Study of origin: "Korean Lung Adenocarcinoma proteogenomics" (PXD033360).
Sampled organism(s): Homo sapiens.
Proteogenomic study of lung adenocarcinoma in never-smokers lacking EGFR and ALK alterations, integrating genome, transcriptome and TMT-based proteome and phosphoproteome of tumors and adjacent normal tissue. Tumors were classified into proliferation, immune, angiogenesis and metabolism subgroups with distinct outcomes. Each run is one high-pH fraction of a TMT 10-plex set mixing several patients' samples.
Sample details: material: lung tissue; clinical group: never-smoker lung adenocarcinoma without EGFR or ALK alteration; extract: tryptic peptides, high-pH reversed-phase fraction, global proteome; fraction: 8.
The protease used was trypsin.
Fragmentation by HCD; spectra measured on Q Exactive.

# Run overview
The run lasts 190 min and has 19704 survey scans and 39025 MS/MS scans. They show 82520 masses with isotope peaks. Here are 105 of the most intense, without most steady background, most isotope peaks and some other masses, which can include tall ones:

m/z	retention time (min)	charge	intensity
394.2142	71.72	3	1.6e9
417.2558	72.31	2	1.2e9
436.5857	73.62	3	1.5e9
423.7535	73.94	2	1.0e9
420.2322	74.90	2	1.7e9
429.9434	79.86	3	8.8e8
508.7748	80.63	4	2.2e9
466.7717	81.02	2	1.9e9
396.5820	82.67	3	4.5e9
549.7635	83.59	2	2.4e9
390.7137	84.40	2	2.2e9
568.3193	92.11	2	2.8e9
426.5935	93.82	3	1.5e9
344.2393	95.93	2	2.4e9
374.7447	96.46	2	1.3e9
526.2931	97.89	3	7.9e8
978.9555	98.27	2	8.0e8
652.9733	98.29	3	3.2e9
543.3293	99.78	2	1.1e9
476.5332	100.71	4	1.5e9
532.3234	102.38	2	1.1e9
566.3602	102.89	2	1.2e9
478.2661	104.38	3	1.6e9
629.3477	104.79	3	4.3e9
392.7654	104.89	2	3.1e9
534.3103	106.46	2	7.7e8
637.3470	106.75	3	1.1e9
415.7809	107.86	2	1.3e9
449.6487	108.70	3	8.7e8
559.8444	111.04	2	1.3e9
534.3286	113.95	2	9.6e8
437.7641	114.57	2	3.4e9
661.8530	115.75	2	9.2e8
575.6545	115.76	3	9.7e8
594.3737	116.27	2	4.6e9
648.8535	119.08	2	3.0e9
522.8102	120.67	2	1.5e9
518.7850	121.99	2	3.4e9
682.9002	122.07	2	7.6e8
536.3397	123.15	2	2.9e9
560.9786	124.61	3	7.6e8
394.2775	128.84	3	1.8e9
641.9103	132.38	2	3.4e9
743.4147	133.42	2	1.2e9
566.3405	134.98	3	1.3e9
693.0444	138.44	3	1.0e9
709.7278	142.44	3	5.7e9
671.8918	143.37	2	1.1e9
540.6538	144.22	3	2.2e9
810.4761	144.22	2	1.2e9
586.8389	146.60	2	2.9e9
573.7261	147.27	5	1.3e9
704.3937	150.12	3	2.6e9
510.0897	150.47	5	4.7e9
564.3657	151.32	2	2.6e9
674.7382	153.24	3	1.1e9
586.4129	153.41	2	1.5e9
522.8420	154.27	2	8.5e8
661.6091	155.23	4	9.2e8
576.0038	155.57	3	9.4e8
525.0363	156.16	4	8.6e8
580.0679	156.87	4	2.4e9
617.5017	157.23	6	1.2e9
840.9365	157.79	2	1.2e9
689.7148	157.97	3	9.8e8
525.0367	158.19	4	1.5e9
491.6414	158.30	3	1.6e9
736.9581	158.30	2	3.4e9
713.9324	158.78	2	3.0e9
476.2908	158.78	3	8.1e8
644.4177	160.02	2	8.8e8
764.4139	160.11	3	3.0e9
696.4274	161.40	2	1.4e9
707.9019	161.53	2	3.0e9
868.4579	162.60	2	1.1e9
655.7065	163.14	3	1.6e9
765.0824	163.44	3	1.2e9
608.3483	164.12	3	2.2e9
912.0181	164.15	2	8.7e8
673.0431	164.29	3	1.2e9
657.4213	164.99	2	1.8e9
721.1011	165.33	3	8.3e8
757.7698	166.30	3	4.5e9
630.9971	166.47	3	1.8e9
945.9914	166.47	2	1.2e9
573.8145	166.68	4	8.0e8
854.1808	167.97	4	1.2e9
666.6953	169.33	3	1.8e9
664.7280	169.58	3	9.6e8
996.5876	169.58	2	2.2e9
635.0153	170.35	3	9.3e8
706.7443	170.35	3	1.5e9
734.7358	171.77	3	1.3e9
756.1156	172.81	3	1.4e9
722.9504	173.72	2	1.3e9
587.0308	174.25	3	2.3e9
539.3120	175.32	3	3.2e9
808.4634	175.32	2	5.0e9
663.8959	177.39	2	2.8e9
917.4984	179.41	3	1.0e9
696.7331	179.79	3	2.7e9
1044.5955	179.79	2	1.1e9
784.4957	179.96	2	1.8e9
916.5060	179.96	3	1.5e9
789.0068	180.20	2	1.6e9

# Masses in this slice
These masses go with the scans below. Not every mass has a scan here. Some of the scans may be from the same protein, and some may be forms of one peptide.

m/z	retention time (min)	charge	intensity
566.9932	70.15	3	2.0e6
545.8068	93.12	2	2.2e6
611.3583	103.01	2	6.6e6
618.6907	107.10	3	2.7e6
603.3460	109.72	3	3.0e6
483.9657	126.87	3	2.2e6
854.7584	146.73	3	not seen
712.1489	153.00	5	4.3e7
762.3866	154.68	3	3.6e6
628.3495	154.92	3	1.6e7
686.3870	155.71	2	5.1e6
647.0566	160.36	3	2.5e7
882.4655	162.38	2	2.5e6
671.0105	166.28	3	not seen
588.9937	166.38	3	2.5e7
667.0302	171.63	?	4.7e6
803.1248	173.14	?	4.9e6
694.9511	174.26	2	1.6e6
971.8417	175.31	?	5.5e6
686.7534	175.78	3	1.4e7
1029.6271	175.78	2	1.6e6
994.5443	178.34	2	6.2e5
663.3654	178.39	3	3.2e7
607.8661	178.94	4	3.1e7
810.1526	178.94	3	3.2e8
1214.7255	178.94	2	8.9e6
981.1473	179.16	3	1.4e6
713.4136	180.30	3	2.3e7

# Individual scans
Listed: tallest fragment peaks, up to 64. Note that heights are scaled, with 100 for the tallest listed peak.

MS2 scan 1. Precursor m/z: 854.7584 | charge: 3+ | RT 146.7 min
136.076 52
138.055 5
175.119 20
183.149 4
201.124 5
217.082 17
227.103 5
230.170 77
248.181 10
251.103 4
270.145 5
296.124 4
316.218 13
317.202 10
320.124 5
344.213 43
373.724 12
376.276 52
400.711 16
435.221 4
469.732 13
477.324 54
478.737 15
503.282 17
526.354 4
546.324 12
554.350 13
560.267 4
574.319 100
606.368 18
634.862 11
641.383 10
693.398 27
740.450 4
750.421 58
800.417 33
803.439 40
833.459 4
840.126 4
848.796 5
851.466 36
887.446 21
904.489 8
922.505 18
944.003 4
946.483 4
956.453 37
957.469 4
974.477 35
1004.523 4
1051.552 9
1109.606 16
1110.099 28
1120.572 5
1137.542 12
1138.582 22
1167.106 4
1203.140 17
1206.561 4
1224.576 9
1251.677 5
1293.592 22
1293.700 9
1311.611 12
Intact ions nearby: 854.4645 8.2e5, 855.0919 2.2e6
Fragment ions: 376.276 -> y1 +K[+229.1629], 477.324 -> y2 +T, 606.368 -> y3 +E, 693.398 -> y4 +S, 750.421 -> y5 +G, 851.466 -> y6 +T, 922.505 -> y7 +A, 1051.552 -> y8 +E, 1138.582 -> y9 +S, 317.202 -> b1 +[+229.1629]-S, 503.282 -> b2 +W, 574.319 -> b3 +A, 800.417 -> b5 +PE, 887.446 -> b6 +S, 974.477 -> b7 +S, 1137.542 -> b8 +Y, 1224.576 -> b9 +S, 1311.611 -> b10 +S, 833.459 -> y6-H2O, 904.489 -> y7-H2O, 1120.572 -> y9-H2O, 1206.561 -> b9-H2O, 1293.592 -> b10-H2O, 546.324 -> a3, 946.483 -> a7, 201.124 -> internal-SI, 217.082 -> internal-ES, 227.103 -> internal-PE, 251.103 -> internal-SY, 136.076 -> imm. Y, 230.170 -> intact tag
Best hit: [+229.1629]-SWAPESSYSSISEATGSETK[+229.1629]
Conf.: very high
Other possibilities: none

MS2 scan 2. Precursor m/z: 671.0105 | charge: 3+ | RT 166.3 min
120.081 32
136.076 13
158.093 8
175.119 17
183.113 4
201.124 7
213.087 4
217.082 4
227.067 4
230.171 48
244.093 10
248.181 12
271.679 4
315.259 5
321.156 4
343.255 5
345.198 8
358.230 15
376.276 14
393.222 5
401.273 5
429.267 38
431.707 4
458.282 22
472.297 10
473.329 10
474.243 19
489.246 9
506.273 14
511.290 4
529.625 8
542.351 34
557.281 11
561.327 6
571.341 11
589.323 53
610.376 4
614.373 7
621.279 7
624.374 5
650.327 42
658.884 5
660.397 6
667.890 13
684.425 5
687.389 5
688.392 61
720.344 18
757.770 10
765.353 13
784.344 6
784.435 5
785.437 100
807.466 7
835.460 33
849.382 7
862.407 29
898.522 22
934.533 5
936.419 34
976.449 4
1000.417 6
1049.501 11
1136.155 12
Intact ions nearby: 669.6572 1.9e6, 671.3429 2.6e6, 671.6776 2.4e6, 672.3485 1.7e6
Fragment ions: 175.119 -> y1 +R, 474.243 -> y5, 621.279 -> y6 +M[+15.9949], 784.344 -> y7 +Y, 1000.417 -> y9 +SE, 358.230 -> b1 +[+229.1629]-Q, 429.267 -> b2 +A, 542.351 -> b3 +L, 785.437 -> b5 +QD, 898.522 -> b6 +L, 158.093 -> y1-NH3, 557.281 -> y6-CH4SO, 720.344 -> y7-CH4SO, 849.382 -> y8-CH4SO, 936.419 -> y9-CH4SO, 1049.501 -> y10-CH4SO, 401.273 -> a2, 136.076 -> imm. Y, 230.171 -> intact tag
Best hit: [+229.1629]-QALQDLLSEYM[+15.9949]GNAGR
Conf.: very high
Other possibilities: none

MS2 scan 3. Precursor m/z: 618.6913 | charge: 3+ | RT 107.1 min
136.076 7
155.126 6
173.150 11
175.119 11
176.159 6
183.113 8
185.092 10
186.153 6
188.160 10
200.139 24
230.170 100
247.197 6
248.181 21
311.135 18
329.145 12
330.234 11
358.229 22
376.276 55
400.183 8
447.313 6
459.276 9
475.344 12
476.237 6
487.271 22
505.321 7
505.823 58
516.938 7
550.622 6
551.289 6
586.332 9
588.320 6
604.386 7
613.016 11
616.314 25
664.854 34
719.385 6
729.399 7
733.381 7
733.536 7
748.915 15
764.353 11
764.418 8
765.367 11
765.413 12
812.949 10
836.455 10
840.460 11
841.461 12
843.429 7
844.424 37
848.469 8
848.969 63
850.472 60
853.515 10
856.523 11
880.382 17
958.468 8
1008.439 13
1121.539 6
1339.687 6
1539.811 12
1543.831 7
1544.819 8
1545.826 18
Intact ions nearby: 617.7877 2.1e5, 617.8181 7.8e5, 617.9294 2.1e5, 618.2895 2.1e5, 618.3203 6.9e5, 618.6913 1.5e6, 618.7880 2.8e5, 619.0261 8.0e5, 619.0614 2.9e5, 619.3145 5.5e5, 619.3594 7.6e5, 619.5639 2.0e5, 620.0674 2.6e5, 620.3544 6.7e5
Fragment ions: 376.276 -> y1 +K[+229.1629], 733.536 -> y2 +K[+229.1629], 505.823 -> y4(2+) +NY, 748.915 -> y8(2+), 358.229 -> b1 +[+229.1629]-Q, 487.271 -> b2 +E, 616.314 -> b3 +E, 729.399 -> b4 +I, 844.424 -> b5 +D, 958.468 -> b6 +N, 1121.539 -> b7 +Y, 330.234 -> a1, 459.276 -> a2, 588.320 -> a3, 613.016 -> p-NH3(3+), 136.076 -> imm. Y, 230.170 -> intact tag
Best hit: [+229.1629]-QEEIDNYK[+229.1629]K[+229.1629]
Conf.: very high
Other possibilities: none

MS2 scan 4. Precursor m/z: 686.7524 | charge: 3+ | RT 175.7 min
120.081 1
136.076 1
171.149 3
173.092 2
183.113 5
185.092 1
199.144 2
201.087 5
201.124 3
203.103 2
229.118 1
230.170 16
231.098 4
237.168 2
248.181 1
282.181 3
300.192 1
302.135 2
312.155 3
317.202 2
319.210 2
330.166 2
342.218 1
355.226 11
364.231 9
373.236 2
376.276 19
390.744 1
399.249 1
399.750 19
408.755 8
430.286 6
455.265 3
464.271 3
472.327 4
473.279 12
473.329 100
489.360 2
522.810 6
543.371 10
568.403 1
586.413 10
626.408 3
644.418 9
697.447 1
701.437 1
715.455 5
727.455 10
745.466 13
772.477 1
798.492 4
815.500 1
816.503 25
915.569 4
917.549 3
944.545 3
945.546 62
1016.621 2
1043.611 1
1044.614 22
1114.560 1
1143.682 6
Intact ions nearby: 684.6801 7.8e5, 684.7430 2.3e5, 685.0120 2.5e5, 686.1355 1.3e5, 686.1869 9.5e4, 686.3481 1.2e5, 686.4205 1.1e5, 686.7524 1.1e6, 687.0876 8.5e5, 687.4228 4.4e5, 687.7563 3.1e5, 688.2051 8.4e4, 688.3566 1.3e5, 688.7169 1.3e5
Fragment ions: 376.276 -> y1 +K[+229.1629], 473.329 -> y2 +P, 237.168 -> y2(2+), 586.413 -> y3 +I, 715.455 -> y4 +E, 408.755 -> y5(2+) +T, 915.569 -> y6 +V, 317.202 -> b1 +[+229.1629]-S, 430.286 -> b2 +L, 543.371 -> b3 +L, 644.418 -> b4 +T, 745.466 -> b5 +T, 816.503 -> b6 +A, 945.546 -> b7 +E, 1044.614 -> b8 +V, 1143.682 -> b9 +V, 568.403 -> y3-H2O, 697.447 -> y4-H2O, 399.750 -> y5-H2O(2+), 626.408 -> b4-H2O, 727.455 -> b5-H2O, 798.492 -> b6-H2O, 917.549 -> a7, 1016.621 -> a8, 171.149 -> internal-VV-CO, 173.092 -> internal-TA, 183.113 -> internal-VT-H2O, 185.092 -> internal-TT-H2O, 199.144 -> internal-VV, 201.087 -> internal-AE, 201.124 -> internal-VT, 203.103 -> internal-TT, 229.118 -> internal-EV, 231.098 -> internal-TE, 282.181 -> internal-VVT-H2O, 300.192 -> internal-VVT, 302.135 -> internal-TAE, 312.155 -> internal-VTE-H2O, 330.166 -> internal-VTE, 230.170 -> intact tag
Best hit: [+229.1629]-SLLTTAEVVVTEIPK[+229.1629]
Conf.: very high
Other possibilities: none

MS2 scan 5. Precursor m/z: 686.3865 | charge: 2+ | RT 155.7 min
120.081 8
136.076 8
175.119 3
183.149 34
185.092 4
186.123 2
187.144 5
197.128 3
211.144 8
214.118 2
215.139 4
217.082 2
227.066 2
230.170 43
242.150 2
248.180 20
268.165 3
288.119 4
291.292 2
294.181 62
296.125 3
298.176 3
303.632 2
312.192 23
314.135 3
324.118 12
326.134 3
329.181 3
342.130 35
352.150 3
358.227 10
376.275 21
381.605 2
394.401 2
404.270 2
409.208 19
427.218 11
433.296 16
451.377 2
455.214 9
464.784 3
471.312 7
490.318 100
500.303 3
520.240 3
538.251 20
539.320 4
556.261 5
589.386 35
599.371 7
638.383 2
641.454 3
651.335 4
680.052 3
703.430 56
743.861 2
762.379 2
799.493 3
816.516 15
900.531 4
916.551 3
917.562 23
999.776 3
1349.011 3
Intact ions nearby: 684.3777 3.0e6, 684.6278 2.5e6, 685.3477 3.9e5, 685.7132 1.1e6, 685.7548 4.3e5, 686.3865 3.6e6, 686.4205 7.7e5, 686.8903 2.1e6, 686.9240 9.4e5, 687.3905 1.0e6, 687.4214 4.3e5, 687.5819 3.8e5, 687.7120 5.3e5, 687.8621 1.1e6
Fragment ions: 376.275 -> y1 +K[+229.1629], 433.296 -> y2 +G, 490.318 -> y3 +G, 589.386 -> y4 +V, 703.430 -> y5 +N, 816.516 -> y6 +L, 917.562 -> y7 +T, 342.130 -> b3 +[+42.0106]-SDP, 455.214 -> b4 +I, 556.261 -> b5 +T, 799.493 -> y6-NH3, 900.531 -> y7-NH3, 227.066 -> b2-H2O, 324.118 -> b3-H2O, 538.251 -> b5-H2O, 651.335 -> b6-H2O, 217.082 -> a2, 314.135 -> a3, 427.218 -> a4, 183.149 -> internal-PI-CO, 186.123 -> internal-NV-CO, 187.144 -> internal-IT-CO, 197.128 -> internal-IT-H2O, 211.144 -> internal-PI, 214.118 -> internal-NV, 215.139 -> internal-IT, 294.181 -> internal-PIT-H2O, 312.192 -> internal-PIT, 329.181 -> internal-TLN, 539.320 -> internal-PITLN, 638.383 -> internal-PITLNV, 230.170 -> intact tag
Best hit: [+42.0106]-SDPITLNVGGK[+229.1629]
Conf.: very high
Other possibilities: none

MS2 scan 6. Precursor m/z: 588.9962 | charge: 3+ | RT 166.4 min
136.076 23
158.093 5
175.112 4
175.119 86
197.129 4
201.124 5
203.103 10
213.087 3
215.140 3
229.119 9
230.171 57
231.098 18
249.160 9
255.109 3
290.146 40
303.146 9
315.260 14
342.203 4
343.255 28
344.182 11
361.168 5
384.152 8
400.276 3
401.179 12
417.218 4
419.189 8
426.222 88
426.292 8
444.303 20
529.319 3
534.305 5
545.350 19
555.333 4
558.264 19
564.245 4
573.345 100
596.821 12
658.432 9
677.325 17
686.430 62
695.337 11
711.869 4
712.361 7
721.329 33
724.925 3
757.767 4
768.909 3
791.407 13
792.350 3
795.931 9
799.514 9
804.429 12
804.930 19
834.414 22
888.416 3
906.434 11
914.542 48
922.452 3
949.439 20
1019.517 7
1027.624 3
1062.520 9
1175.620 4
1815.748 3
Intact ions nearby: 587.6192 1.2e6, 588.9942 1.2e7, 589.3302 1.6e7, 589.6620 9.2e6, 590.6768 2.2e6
Fragment ions: 175.119 -> y1 +R, 290.146 -> y2 +D, 419.189 -> y3 +E, 426.222 -> y6(2+) +LYR, 596.821 -> y9(2+) +LLD, 711.869 -> y11(2+) +TE, 343.255 -> b1 +[+229.1629]-L, 444.303 -> b2 +T, 573.345 -> b3 +E, 686.430 -> b4 +L, 799.514 -> b5 +L, 914.542 -> b6 +D, 1027.624 -> b7 +L, 795.931 -> b11(2+), 158.093 -> y1-NH3, 401.179 -> y3-H2O, 558.264 -> y4-NH3, 721.329 -> y5-NH3, 361.168 -> y5-NH3(2+), 834.414 -> y6-NH3, 417.218 -> y6-H2O(2+), 949.439 -> y7-NH3, 1062.520 -> y8-NH3, 426.292 -> b2-H2O, 555.333 -> b3-H2O, 315.260 -> a1, 545.350 -> a3, 658.432 -> a4, 201.124 -> internal-LD-CO, 203.103 -> internal-TE-CO, 213.087 -> internal-TE-H2O, 229.119 -> internal-LD, 231.098 -> internal-TE, 342.203 -> internal-LLD, 344.182 -> internal-TEL, 564.245 -> internal-YRED, 136.076 -> imm. Y, 230.171 -> intact tag
Best hit: [+229.1629]-LTELLDLYREDR
Conf.: very high
Other possibilities: none

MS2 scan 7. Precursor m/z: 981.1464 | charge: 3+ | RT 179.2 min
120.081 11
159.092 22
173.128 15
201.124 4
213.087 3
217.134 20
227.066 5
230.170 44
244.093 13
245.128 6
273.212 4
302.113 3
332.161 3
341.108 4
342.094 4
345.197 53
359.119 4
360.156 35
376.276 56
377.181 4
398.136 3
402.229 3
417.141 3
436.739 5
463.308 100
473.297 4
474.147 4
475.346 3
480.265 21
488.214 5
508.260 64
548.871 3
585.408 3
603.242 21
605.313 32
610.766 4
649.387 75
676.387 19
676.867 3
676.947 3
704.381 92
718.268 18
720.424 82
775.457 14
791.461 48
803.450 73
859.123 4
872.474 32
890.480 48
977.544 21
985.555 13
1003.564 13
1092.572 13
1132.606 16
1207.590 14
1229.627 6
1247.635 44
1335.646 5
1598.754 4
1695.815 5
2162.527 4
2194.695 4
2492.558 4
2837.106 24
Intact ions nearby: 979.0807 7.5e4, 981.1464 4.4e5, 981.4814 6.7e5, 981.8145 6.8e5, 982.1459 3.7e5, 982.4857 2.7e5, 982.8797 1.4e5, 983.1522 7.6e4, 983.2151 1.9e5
Fragment ions: 376.276 -> y1 +K[+229.1629], 463.308 -> y2 +S, 649.387 -> y3 +W, 720.424 -> y4 +A, 791.461 -> y5 +A, 977.544 -> y6 +W, 1092.572 -> y7 +D, 1207.590 -> y8 +D, 1335.646 -> y9 +Q, 345.197 -> b1 +[+229.1629]-D, 508.260 -> b2 +Y, 605.313 -> b3 +P, 704.381 -> b4 +V, 803.450 -> b5 +V, 890.480 -> b6 +S, 1003.564 -> b7 +I, 1132.606 -> b8 +E, 1247.635 -> b9 +D, 872.474 -> b6-H2O, 985.555 -> b7-H2O, 1229.627 -> b9-H2O, 480.265 -> a2, 676.387 -> a4, 775.457 -> a5, 173.128 -> internal-SI-CO, 201.124 -> internal-SI, 213.087 -> internal-DP, 217.134 -> internal-PF-CO, 244.093 -> internal-DQ, 245.128 -> internal-PF, 302.113 -> internal-DW, 359.119 -> internal-DQD, 360.156 -> internal-DPF, 417.141 -> internal-DDW, 474.147 -> internal-DQDD, 488.214 -> internal-PFDQ, 603.242 -> internal-PFDQD, 718.268 -> internal-PFDQDD, 120.081 -> imm. F, 159.092 -> imm. W, 230.170 -> intact tag
Best hit: [+229.1629]-DYPVVSIEDPFDQDDWAAWSK[+229.1629]
Conf.: very high
Other possibilities: none

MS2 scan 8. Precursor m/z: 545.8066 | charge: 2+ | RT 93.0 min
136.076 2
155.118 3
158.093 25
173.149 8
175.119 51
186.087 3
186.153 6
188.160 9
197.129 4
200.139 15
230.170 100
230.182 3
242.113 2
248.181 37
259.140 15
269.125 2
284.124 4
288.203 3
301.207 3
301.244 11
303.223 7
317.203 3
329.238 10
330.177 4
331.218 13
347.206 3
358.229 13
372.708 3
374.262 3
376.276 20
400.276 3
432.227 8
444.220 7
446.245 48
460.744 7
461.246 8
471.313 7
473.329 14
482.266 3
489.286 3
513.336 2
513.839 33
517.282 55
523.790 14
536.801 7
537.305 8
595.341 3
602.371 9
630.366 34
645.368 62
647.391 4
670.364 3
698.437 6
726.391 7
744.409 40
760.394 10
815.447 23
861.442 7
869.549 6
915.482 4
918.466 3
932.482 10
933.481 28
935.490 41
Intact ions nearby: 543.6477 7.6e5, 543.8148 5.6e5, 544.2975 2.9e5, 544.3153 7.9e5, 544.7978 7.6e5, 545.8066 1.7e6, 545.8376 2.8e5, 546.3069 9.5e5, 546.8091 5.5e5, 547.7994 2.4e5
Fragment ions: 175.119 -> y1 +R, 347.206 -> y3 +AT, 461.246 -> y4 +N, 645.368 -> y6 +AL, 760.394 -> y7 +D, 331.218 -> b1 +[+229.1629]-T, 446.245 -> b2 +D, 517.282 -> b3 +A, 630.366 -> b4 +L, 744.409 -> b5 +N, 815.447 -> b6 +A, 158.093 -> y1-NH3, 259.140 -> y2-NH3, 330.177 -> y3-NH3, 444.220 -> y4-NH3, 303.223 -> a1, 489.286 -> a3, 602.371 -> a4, 536.801 -> p-H2O(2+), 186.087 -> internal-NA, 230.170 -> intact tag, 537.305 -> p-H2O(2+)+i
Best hit: [+229.1629]-TDALNATR
Conf.: very high
Other possibilities: none

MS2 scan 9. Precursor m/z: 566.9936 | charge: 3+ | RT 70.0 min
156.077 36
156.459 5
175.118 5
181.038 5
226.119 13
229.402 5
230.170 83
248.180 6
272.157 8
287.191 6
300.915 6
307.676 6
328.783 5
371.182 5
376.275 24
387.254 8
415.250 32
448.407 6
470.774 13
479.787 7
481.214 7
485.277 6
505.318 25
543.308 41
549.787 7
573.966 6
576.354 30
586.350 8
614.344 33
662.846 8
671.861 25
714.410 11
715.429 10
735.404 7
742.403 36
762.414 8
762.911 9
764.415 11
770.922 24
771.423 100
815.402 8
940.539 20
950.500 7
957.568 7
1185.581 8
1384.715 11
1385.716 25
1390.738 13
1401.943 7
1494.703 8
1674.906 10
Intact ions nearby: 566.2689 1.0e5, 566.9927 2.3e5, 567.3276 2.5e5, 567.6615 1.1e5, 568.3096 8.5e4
Fragment ions: 376.275 -> y1 +K[+229.1629], 505.318 -> y2 +E, 576.354 -> y3 +A, 957.568 -> y6 +PQR, 287.191 -> b1 +[+229.1629]-G, 415.250 -> b2 +Q, 543.308 -> b3 +Q, 614.344 -> b4 +A, 742.403 -> b5 +Q, 715.429 -> y4-NH3, 940.539 -> y6-NH3, 470.774 -> y6-NH3(2+), 387.254 -> a2, 586.350 -> a4, 714.410 -> a5, 230.170 -> intact tag
Best hit: [+229.1629]-GQQAQPQRAEK[+229.1629]
Conf.: very high
Other possibilities: none

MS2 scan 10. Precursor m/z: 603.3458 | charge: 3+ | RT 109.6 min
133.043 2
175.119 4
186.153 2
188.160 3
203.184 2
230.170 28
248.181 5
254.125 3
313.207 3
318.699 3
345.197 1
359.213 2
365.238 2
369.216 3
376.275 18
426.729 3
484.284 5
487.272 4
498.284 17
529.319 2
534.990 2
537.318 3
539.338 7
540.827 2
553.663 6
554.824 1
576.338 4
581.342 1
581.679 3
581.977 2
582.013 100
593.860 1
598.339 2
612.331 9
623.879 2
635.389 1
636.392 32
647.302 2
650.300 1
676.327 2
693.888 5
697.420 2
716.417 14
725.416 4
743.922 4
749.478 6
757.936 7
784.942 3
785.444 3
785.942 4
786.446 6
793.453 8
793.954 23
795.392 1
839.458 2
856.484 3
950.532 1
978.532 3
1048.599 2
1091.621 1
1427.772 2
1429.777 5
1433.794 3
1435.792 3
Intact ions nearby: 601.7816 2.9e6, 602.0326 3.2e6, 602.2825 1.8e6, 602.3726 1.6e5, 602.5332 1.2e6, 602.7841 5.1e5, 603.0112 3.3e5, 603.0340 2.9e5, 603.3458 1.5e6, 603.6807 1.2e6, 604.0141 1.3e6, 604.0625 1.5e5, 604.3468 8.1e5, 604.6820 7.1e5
Fragment ions: 376.275 -> y1 +K[+229.1629], 539.338 -> y2 +Y, 636.392 -> y3 +P, 318.699 -> y3(2+), 749.478 -> y4 +I, 623.879 -> y8(2+), 716.417 -> y10(2+) +GQ, 676.327 -> b4, 498.284 -> b3-CH4SO, 612.331 -> b4-CH4SO, 725.416 -> b5-CH4SO, 839.458 -> b6-CH4SO, 582.013 -> p-CH4SO(3+), 230.170 -> intact tag
Best hit: [+229.1629]-M[+15.9949]GQNLNRIPYK[+229.1629]
Conf.: very high
Other possibilities: none

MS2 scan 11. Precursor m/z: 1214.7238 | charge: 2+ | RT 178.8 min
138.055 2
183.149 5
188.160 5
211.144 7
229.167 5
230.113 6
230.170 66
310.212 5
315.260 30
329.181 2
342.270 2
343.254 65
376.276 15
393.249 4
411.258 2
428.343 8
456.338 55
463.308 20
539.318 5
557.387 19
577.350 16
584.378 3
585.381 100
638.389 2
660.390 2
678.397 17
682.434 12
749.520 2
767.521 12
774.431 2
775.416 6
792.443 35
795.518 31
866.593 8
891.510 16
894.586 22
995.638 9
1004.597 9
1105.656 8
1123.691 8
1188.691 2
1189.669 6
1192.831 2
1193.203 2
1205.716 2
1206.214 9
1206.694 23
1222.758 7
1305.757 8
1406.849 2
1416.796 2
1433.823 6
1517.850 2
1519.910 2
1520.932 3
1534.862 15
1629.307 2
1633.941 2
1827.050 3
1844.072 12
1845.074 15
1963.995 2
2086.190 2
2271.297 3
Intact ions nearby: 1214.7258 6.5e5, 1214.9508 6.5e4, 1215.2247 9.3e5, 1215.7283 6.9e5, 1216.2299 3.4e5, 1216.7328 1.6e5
Fragment ions: 376.276 -> y1 +K[+229.1629], 463.308 -> y2 +S, 577.350 -> y3 +N, 678.397 -> y4 +T, 792.443 -> y5 +N, 891.510 -> y6 +V, 1004.597 -> y7 +L, 1206.694 -> y9 +TT, 1305.757 -> y10 +V, 1433.823 -> y11 +Q, 1534.862 -> y12 +T, 1633.941 -> y13 +V, 1844.072 -> y15 +PL, 2086.190 -> y17 +LE, 343.254 -> b1 +[+229.1629]-L, 456.338 -> b2 +L, 585.381 -> b3 +E, 682.434 -> b4 +P, 795.518 -> b5 +L, 894.586 -> b6 +V, 995.638 -> b7 +T, 1123.691 -> b8 +Q, 1222.758 -> b9 +V, 660.390 -> y4-H2O, 774.431 -> y5-H2O, 775.416 -> y5-NH3, 1189.669 -> y9-NH3, 1416.796 -> y11-NH3, 1517.850 -> y12-NH3, 1827.050 -> y15-NH3, 1406.849 -> b11-H2O, 315.260 -> a1, 428.343 -> a2, 557.387 -> a3, 767.521 -> a5, 866.593 -> a6, 1205.716 -> p-H2O(2+), 1206.214 -> p-NH3(2+), 183.149 -> internal-PL-CO, 211.144 -> internal-PL, 230.113 -> internal-TQ, 310.212 -> internal-PLV, 329.181 -> internal-VTQ, 411.258 -> internal-PLVT, 539.318 -> internal-PLVTQ, 638.389 -> internal-PLVTQV, 230.170 -> intact tag, 1845.074 -> y15+i
Best hit: [+229.1629]-LLEPLVTQVTTLVNTNSK[+229.1629]
Conf.: very high
Other possibilities: none

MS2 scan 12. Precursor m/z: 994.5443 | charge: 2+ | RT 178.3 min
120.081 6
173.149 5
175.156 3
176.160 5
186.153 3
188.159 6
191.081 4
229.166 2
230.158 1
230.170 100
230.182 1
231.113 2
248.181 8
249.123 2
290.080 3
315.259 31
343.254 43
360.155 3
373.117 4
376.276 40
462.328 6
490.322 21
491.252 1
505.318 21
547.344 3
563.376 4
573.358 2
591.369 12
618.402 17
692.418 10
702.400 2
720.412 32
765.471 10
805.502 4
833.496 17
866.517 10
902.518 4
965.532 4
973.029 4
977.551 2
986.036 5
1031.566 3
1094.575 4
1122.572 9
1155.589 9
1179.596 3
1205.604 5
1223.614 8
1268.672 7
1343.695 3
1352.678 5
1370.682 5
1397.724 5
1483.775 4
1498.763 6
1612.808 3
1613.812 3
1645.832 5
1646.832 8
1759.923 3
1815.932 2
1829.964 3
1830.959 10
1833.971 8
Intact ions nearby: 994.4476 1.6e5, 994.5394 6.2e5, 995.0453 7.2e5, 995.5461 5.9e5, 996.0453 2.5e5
Fragment ions: 376.276 -> y1 +K[+229.1629], 505.318 -> y2 +E, 618.402 -> y3 +L, 765.471 -> y4 +F, 866.517 -> y5 +T, 1155.589 -> y7 +C[+57.0215]E, 1268.672 -> y8 +L, 1397.724 -> y9 +E, 1498.763 -> y10 +T, 1645.832 -> y11 +F, 343.254 -> b1 +[+229.1629]-I, 490.322 -> b2 +F, 591.369 -> b3 +T, 720.412 -> b4 +E, 833.496 -> b5 +L, 1122.572 -> b7 +C[+57.0215]E, 1223.614 -> b8 +T, 1370.682 -> b9 +F, 1483.775 -> b10 +L, 1612.808 -> b11 +E, 977.551 -> y6-H2O, 573.358 -> b3-H2O, 702.400 -> b4-H2O, 1205.604 -> b8-H2O, 1352.678 -> b9-H2O, 315.259 -> a1, 462.328 -> a2, 563.376 -> a3, 692.418 -> a4, 805.502 -> a5, 1094.575 -> a7, 986.036 -> p-NH3(2+), 231.113 -> internal-FT-H2O, 249.123 -> internal-FT, 290.080 -> internal-C[+57.0215]E, 491.252 -> internal-FTEL, 120.081 -> imm. F, 230.170 -> intact tag, 1613.812 -> b11+i, 1646.832 -> y11+i
Best hit: [+229.1629]-IFTELC[+57.0215]ETFLEK[+229.1629]
Conf.: very high
Other possibilities: none

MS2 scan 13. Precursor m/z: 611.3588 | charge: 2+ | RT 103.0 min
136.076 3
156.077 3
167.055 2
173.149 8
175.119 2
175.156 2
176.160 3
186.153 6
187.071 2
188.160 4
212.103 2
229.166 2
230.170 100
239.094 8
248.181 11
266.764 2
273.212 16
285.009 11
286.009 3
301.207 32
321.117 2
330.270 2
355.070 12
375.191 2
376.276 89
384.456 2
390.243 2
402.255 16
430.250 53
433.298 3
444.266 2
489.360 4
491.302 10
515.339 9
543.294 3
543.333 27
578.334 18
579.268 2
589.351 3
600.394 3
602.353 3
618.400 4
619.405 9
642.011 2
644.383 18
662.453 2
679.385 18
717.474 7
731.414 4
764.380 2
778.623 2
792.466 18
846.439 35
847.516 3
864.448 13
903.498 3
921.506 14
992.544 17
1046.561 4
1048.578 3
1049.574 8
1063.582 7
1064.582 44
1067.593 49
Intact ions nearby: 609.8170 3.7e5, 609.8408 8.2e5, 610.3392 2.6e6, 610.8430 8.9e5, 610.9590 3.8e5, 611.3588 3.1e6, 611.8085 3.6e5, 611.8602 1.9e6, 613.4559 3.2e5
Fragment ions: 376.276 -> y1 +K[+229.1629], 491.302 -> y2 +D, 578.334 -> y3 +S, 679.385 -> y4 +T, 792.466 -> y5 +L, 921.506 -> y6 +E, 301.207 -> b1 +[+229.1629]-A, 430.250 -> b2 +E, 543.333 -> b3 +L, 644.383 -> b4 +T, 731.414 -> b5 +S, 846.439 -> b6 +D, 903.498 -> y6-H2O, 273.212 -> a1, 402.255 -> a2, 515.339 -> a3, 602.353 -> p-H2O(2+), 230.170 -> intact tag
Best hit: [+229.1629]-AELTSDK[+229.1629]
Conf.: very high
Other possibilities: none

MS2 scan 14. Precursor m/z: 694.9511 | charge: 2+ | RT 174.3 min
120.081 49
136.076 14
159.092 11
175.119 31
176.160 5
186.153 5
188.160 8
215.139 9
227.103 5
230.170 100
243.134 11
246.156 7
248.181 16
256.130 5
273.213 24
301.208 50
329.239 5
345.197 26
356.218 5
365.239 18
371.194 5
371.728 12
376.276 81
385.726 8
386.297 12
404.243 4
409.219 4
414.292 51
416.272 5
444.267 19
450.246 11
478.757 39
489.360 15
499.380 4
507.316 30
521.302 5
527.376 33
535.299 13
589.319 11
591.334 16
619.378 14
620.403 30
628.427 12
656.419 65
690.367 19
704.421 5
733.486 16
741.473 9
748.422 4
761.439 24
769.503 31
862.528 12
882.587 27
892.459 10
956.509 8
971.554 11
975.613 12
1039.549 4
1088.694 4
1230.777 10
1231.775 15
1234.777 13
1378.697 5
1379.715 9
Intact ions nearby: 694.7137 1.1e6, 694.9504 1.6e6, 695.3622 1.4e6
Fragment ions: 376.276 -> y1 +K[+229.1629], 507.316 -> y2 +M, 620.403 -> y3 +I, 733.486 -> y4 +I, 862.528 -> y5 +E, 975.613 -> y6 +L, 1088.694 -> y7 +L, 301.208 -> b1 +[+229.1629]-A, 414.292 -> b2 +L, 527.376 -> b3 +L, 656.419 -> b4 +E, 769.503 -> b5 +I, 882.587 -> b6 +I, 273.213 -> a1, 386.297 -> a2, 499.380 -> a3, 628.427 -> a4, 215.139 -> internal-LE-CO, 243.134 -> internal-LE, 356.218 -> internal-LLE, 230.170 -> intact tag
Best hit: [+229.1629]-ALLEIIMK[+229.1629]
Conf.: very high
Other possibilities: none

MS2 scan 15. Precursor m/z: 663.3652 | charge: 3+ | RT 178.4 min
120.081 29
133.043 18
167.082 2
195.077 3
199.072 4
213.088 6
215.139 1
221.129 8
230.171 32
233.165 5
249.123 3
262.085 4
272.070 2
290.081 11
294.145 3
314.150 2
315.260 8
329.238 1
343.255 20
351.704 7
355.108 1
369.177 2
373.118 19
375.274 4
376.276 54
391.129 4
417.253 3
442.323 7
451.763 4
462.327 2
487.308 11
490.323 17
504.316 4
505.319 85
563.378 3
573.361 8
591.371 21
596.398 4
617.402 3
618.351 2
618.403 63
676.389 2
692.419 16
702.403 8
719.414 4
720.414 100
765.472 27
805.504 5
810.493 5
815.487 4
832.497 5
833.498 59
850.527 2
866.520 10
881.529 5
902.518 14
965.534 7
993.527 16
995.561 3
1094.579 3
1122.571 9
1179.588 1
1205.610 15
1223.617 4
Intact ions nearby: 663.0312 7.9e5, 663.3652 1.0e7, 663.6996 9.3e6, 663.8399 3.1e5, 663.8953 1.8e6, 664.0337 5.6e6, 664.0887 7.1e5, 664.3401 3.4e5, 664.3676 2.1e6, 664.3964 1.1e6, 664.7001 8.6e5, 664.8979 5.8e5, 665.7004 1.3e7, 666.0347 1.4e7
The same neutral mass as scan 12, in a different charge state and at about the same time. Shared peaks include that scan's b5, b7, b8, y1, y2, y3, y4 and y5.
Fragment ions: 376.276 -> y1 +K[+229.1629], 505.319 -> y2 +E, 618.403 -> y3 +L, 765.472 -> y4 +F, 866.520 -> y5 +T, 995.561 -> y6 +E, 343.255 -> b1 +[+229.1629]-I, 490.323 -> b2 +F, 591.371 -> b3 +T, 720.414 -> b4 +E, 833.498 -> b5 +L, 993.527 -> b6 +C[+57.0215], 1122.571 -> b7 +E, 1223.617 -> b8 +T, 487.308 -> y2-H2O, 573.361 -> b3-H2O, 702.403 -> b4-H2O, 815.487 -> b5-H2O, 1205.610 -> b8-H2O, 315.260 -> a1, 462.327 -> a2, 563.378 -> a3, 692.419 -> a4, 805.504 -> a5, 965.534 -> a6, 1094.579 -> a7, 221.129 -> internal-FT-CO, 249.123 -> internal-FT, 262.085 -> internal-C[+57.0215]E-CO, 272.070 -> internal-C[+57.0215]E-H2O, 290.081 -> internal-C[+57.0215]E, 373.118 -> internal-C[+57.0215]ET-H2O, 391.129 -> internal-C[+57.0215]ET, 120.081 -> imm. F, 133.043 -> imm. C(cam), 230.171 -> intact tag
Best hit: [+229.1629]-IFTELC[+57.0215]ETFLEK[+229.1629]
Conf.: very high
Other possibilities: none

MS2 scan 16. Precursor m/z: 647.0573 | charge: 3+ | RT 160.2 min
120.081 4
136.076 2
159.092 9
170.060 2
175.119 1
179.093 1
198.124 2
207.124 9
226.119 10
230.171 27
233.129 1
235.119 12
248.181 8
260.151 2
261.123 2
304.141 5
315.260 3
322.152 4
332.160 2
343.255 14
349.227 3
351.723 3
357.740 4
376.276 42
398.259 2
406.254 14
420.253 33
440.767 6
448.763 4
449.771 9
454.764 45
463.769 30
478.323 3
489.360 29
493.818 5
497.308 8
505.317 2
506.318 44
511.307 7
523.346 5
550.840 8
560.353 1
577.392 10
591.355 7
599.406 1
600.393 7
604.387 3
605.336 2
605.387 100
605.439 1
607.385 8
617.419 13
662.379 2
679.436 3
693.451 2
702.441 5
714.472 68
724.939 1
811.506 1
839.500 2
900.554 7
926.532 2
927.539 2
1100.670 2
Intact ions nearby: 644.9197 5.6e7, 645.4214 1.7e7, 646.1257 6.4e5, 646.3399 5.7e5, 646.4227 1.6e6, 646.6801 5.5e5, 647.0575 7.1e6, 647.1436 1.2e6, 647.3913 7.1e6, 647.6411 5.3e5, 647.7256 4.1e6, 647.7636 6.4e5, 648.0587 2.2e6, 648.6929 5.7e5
Fragment ions: 376.276 -> y1 +K[+229.1629], 489.360 -> y2 +I, 617.419 -> y3 +Q, 714.472 -> y4 +P, 357.740 -> y4(2+), 900.554 -> y5 +W, 1100.670 -> y7 +SL, 550.840 -> y7(2+), 343.255 -> b1 +[+229.1629]-L, 506.318 -> b2 +Y, 605.387 -> b3 +V, 702.441 -> b4 +P, 839.500 -> b5 +H, 420.253 -> b5(2+), 926.532 -> b6 +S, 463.769 -> b6(2+), 599.406 -> y3-H2O, 600.393 -> y3-NH3, 349.227 -> y4-NH3(2+), 454.764 -> b6-H2O(2+), 511.307 -> b7-H2O(2+), 315.260 -> a1, 478.323 -> a2, 577.392 -> a3, 811.506 -> a5, 198.124 -> internal-PQ-CO, 207.124 -> internal-PH-CO, 226.119 -> internal-PQ, 235.119 -> internal-PH, 304.141 -> internal-PHS-H2O, 322.152 -> internal-PHS, 136.076 -> imm. Y, 159.092 -> imm. W, 230.171 -> intact tag, 927.539 -> b6+i
Best hit: [+229.1629]-LYVPHSLWPQIK[+229.1629]
Conf.: very high
Other possibilities: none

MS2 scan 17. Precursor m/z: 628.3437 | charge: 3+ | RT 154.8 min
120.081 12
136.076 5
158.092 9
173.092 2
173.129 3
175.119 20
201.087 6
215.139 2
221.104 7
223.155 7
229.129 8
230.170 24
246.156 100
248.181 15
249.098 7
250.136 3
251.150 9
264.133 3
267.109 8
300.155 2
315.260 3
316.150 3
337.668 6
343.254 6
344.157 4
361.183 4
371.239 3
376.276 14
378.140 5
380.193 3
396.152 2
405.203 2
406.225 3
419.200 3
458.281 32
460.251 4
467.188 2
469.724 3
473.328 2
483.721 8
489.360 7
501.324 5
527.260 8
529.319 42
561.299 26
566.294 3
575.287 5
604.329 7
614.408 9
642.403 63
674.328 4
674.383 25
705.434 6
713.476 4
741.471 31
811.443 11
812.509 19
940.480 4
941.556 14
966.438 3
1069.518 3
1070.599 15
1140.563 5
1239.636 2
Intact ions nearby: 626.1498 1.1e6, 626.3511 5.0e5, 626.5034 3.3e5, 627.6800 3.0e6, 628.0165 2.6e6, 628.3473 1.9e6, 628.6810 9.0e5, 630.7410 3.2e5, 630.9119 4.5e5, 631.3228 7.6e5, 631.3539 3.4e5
Fragment ions: 376.276 -> y1 +K[+229.1629], 489.360 -> y2 +I, 705.434 -> y4 +SE, 527.260 -> b2 +[+229.1629]-C[+57.0215]H, 264.133 -> b2(2+), 674.328 -> b3 +F, 337.668 -> b3(2+), 419.200 -> b4(2+) +Y, 966.438 -> b5 +E, 483.721 -> b5(2+), 120.081 -> imm. F, 136.076 -> imm. Y, 230.170 -> intact tag
Best hit: [+229.1629]-C[+57.0215]HFYEVLSEIK[+229.1629]
Conf.: high
Other possibilities: none

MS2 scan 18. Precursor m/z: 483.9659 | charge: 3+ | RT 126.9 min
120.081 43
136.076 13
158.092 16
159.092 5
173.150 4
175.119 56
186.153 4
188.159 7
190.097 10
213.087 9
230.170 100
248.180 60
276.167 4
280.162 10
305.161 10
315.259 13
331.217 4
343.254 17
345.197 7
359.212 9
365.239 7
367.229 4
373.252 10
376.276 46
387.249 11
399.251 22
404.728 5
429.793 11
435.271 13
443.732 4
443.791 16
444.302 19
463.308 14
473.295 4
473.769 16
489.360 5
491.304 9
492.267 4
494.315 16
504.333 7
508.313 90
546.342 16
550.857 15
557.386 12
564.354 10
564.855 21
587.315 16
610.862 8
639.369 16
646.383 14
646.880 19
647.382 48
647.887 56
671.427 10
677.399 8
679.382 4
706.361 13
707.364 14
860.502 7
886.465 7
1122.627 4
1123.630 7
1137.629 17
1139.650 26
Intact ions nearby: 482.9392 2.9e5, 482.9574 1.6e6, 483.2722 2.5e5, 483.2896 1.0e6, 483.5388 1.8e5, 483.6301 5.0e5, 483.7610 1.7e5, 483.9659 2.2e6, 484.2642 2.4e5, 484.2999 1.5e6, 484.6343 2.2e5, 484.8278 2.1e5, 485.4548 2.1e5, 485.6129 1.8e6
Fragment ions: 175.119 -> y1 +R, 435.271 -> y3 +IF, 677.399 -> y5 +IE, 546.342 -> y7(2+) +GK[+229.1629], 359.212 -> b1 +[+229.1629]-E, 387.249 -> b3(2+) +GK[+229.1629], 443.791 -> b4(2+) +I, 508.313 -> b5(2+) +E, 564.855 -> b6(2+) +I, 158.092 -> y1-NH3, 305.161 -> y2-NH3, 331.217 -> a1, 120.081 -> imm. F, 230.170 -> intact tag
Best hit: [+229.1629]-EGK[+229.1629]IEIFR
Conf.: very high
Other possibilities: none

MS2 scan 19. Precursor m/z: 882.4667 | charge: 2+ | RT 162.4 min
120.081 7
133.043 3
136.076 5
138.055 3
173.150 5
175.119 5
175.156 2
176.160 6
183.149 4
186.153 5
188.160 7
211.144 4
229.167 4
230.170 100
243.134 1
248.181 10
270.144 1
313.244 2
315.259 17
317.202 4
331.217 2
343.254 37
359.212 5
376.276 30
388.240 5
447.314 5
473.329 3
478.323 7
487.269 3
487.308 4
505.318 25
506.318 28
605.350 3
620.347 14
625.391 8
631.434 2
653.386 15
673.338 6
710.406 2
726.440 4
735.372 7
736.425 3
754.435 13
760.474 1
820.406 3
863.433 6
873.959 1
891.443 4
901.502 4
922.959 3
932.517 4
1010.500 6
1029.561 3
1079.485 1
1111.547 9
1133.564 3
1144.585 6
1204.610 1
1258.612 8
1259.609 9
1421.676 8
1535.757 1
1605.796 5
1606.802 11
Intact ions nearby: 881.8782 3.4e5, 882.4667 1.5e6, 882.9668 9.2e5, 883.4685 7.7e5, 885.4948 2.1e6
Fragment ions: 376.276 -> y1 +K[+229.1629], 505.318 -> y2 +E, 620.347 -> y3 +D, 735.372 -> y4 +D, 863.433 -> y5 +Q, 1010.500 -> y6 +F, 1111.547 -> y7 +T, 1258.612 -> y8 +F, 1421.676 -> y9 +Y, 343.254 -> b1 +[+229.1629]-L, 506.318 -> b2 +Y, 653.386 -> b3 +F, 754.435 -> b4 +T, 901.502 -> b5 +F, 1029.561 -> b6 +Q, 1144.585 -> b7 +D, 1259.609 -> b8 +D, 487.308 -> y2-H2O, 736.425 -> b4-H2O, 315.259 -> a1, 478.323 -> a2, 625.391 -> a3, 726.440 -> a4, 873.959 -> p-NH3(2+), 120.081 -> imm. F, 136.076 -> imm. Y, 230.170 -> intact tag
Best hit: [+229.1629]-LYFTFQDDEK[+229.1629]
Conf.: very high
Other possibilities: none

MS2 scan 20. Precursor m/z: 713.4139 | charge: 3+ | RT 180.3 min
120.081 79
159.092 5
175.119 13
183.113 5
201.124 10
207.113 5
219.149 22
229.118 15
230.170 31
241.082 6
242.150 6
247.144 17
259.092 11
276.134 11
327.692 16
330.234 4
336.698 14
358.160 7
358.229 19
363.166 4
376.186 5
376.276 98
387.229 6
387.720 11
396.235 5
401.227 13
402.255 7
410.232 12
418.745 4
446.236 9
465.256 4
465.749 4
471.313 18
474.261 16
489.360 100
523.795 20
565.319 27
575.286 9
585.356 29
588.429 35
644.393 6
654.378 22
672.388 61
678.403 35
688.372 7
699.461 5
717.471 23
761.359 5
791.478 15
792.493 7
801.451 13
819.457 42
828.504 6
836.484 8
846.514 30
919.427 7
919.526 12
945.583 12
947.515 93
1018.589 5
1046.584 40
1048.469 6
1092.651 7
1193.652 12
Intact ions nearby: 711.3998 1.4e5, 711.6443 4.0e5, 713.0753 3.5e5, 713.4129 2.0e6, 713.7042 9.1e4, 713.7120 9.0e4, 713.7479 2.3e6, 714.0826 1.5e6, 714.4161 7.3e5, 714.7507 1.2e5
Fragment ions: 376.276 -> y1 +K[+229.1629], 489.360 -> y2 +L, 588.429 -> y3 +V, 717.471 -> y4 +E, 846.514 -> y5 +E, 945.583 -> y6 +V, 1092.651 -> y7 +F, 358.229 -> b1 +[+229.1629]-Q, 471.313 -> b2 +I, 585.356 -> b3 +N, 672.388 -> b4 +S, 819.457 -> b5 +F, 947.515 -> b6 +Q, 1046.584 -> b7 +V, 1193.652 -> b8 +F, 699.461 -> y4-H2O, 828.504 -> y5-H2O, 654.378 -> b4-H2O, 801.451 -> b5-H2O, 330.234 -> a1, 644.393 -> a4, 919.526 -> a6, 1018.589 -> a7, 201.124 -> internal-VE-CO, 219.149 -> internal-VF-CO, 229.118 -> internal-VE, 241.082 -> internal-EE-H2O, 247.144 -> internal-VF, 259.092 -> internal-EE, 276.134 -> internal-FQ, 358.160 -> internal-VEE, 363.166 -> internal-SFQ, 376.186 -> internal-FVE, 120.081 -> imm. F, 230.170 -> intact tag
Best hit: [+229.1629]-QINSFQVFVEEVLK[+229.1629]
Conf.: very high
Other possibilities: none

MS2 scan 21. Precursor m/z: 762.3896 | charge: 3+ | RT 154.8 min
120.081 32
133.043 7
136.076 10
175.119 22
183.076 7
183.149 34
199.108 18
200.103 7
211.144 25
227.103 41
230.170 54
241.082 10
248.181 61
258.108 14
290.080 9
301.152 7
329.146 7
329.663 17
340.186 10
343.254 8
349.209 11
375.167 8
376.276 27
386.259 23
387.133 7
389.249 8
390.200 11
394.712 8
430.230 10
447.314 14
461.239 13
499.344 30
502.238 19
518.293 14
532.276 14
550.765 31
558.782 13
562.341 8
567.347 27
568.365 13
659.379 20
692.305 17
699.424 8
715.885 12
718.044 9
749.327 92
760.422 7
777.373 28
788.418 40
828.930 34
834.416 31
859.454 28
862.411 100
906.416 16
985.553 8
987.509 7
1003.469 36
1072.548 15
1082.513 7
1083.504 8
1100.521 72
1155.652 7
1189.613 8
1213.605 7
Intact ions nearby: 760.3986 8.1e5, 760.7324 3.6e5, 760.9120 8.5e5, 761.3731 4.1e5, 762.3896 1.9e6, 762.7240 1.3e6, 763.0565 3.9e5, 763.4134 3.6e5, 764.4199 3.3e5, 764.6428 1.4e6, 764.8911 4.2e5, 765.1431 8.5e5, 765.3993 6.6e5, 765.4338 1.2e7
Fragment ions: 175.119 -> y1 +R, 389.249 -> y3 +TI, 518.293 -> y4 +E, 777.373 -> y7 +GSD, 906.416 -> y8 +E, 1003.469 -> y9 +P, 502.238 -> y9(2+), 1100.521 -> y10 +P, 550.765 -> y10(2+), 1213.605 -> y11 +L, 390.200 -> b1 +[+229.1629]-C[+57.0215], 461.239 -> b2 +A, 532.276 -> b3 +A, 692.305 -> b4 +C[+57.0215], 749.327 -> b5 +G, 862.411 -> b6 +L, 1072.548 -> b8 +PI, 1082.513 -> y10-H2O, 1083.504 -> y10-NH3, 788.418 -> y15-H2O(2+), 834.416 -> a6, 183.149 -> internal-LP-CO, 199.108 -> internal-PE-CO, 211.144 -> internal-LP, 227.103 -> internal-PE, 133.043 -> imm. C(cam), 230.170 -> intact tag
Best hit: [+229.1629]-C[+57.0215]AAC[+57.0215]GLPILPPEGSDETIR
Conf.: very high
Other possibilities: none

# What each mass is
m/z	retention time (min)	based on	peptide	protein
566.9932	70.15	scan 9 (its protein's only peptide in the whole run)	[+229.1629]-GQQAQPQRAEK[+229.1629]	PLEKHA7 (rests on one peptide)
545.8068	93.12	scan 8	[+229.1629]-TDALNATR	HSPD1
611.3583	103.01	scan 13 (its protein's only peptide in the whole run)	[+229.1629]-AELTSDK[+229.1629]	SDC2 (rests on one peptide)
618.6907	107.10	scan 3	[+229.1629]-QEEIDNYK[+229.1629]K[+229.1629]	ERC1
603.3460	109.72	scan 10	[+229.1629]-M[+15.9949]GQNLNRIPYK[+229.1629]	ILK
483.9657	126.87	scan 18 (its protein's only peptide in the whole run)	[+229.1629]-EGK[+229.1629]IEIFR	TRPV2 (rests on one peptide)
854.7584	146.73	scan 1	[+229.1629]-SWAPESSYSSISEATGSETK[+229.1629]	PAFAH1B1
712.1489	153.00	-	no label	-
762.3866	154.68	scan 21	[+229.1629]-C[+57.0215]AAC[+57.0215]GLPILPPEGSDETIR	LIMD1
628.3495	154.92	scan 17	[+229.1629]-C[+57.0215]HFYEVLSEIK[+229.1629]	VIRMA
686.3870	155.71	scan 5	[+42.0106]-SDPITLNVGGK[+229.1629]	KCTD21
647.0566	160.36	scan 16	[+229.1629]-LYVPHSLWPQIK[+229.1629]	ALDH4A1
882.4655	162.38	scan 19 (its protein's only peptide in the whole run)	[+229.1629]-LYFTFQDDEK[+229.1629]	PDPK1 (or a close relative) (rests on one peptide)
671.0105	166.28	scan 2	[+229.1629]-QALQDLLSEYM[+15.9949]GNAGR	CTNNA1
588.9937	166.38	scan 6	[+229.1629]-LTELLDLYREDR	VIRMA
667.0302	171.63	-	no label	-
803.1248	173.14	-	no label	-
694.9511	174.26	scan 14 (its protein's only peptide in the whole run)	[+229.1629]-ALLEIIMK[+229.1629]	DNAJB14 (rests on one peptide)
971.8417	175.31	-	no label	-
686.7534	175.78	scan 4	[+229.1629]-SLLTTAEVVVTEIPK[+229.1629]	HSPD1
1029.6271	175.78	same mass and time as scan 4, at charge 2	[+229.1629]-SLLTTAEVVVTEIPK[+229.1629]	HSPD1
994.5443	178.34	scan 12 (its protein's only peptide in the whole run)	[+229.1629]-IFTELC[+57.0215]ETFLEK[+229.1629]	TNPO3 (rests on one peptide)
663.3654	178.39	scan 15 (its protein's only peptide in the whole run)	[+229.1629]-IFTELC[+57.0215]ETFLEK[+229.1629]	TNPO3 (rests on one peptide)
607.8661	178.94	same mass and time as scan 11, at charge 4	[+229.1629]-LLEPLVTQVTTLVNTNSK[+229.1629]	CTNNA1
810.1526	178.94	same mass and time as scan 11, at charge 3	[+229.1629]-LLEPLVTQVTTLVNTNSK[+229.1629]	CTNNA1
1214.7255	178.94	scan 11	[+229.1629]-LLEPLVTQVTTLVNTNSK[+229.1629]	CTNNA1
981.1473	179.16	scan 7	[+229.1629]-DYPVVSIEDPFDQDDWAAWSK[+229.1629]	ENO2
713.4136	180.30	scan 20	[+229.1629]-QINSFQVFVEEVLK[+229.1629]	KCTD21

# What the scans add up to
- Scans 2 and 11: 2 peptides of Catenin alpha-1 (CTNNA1, P35221). These scans cover residues 28-45 and 342-357 of its 906 residues.
- Scans 4 and 8: 2 peptides of 60 kDa heat shock protein, mitochondrial (HSPD1, P10809). These scans cover residues 422-429 and 537-551 of its 573 residues.
- Scans 5 and 20: 2 peptides of BTB/POZ domain-containing protein KCTD21 (KCTD21, Q4G0X4). These scans cover residues 2-12 and 216-229 of its 260 residues.
- Scans 6 and 17: 2 peptides of Protein virilizer homolog (VIRMA, Q69YN4). These scans cover residues 385-396 and 557-567 of its 1812 residues.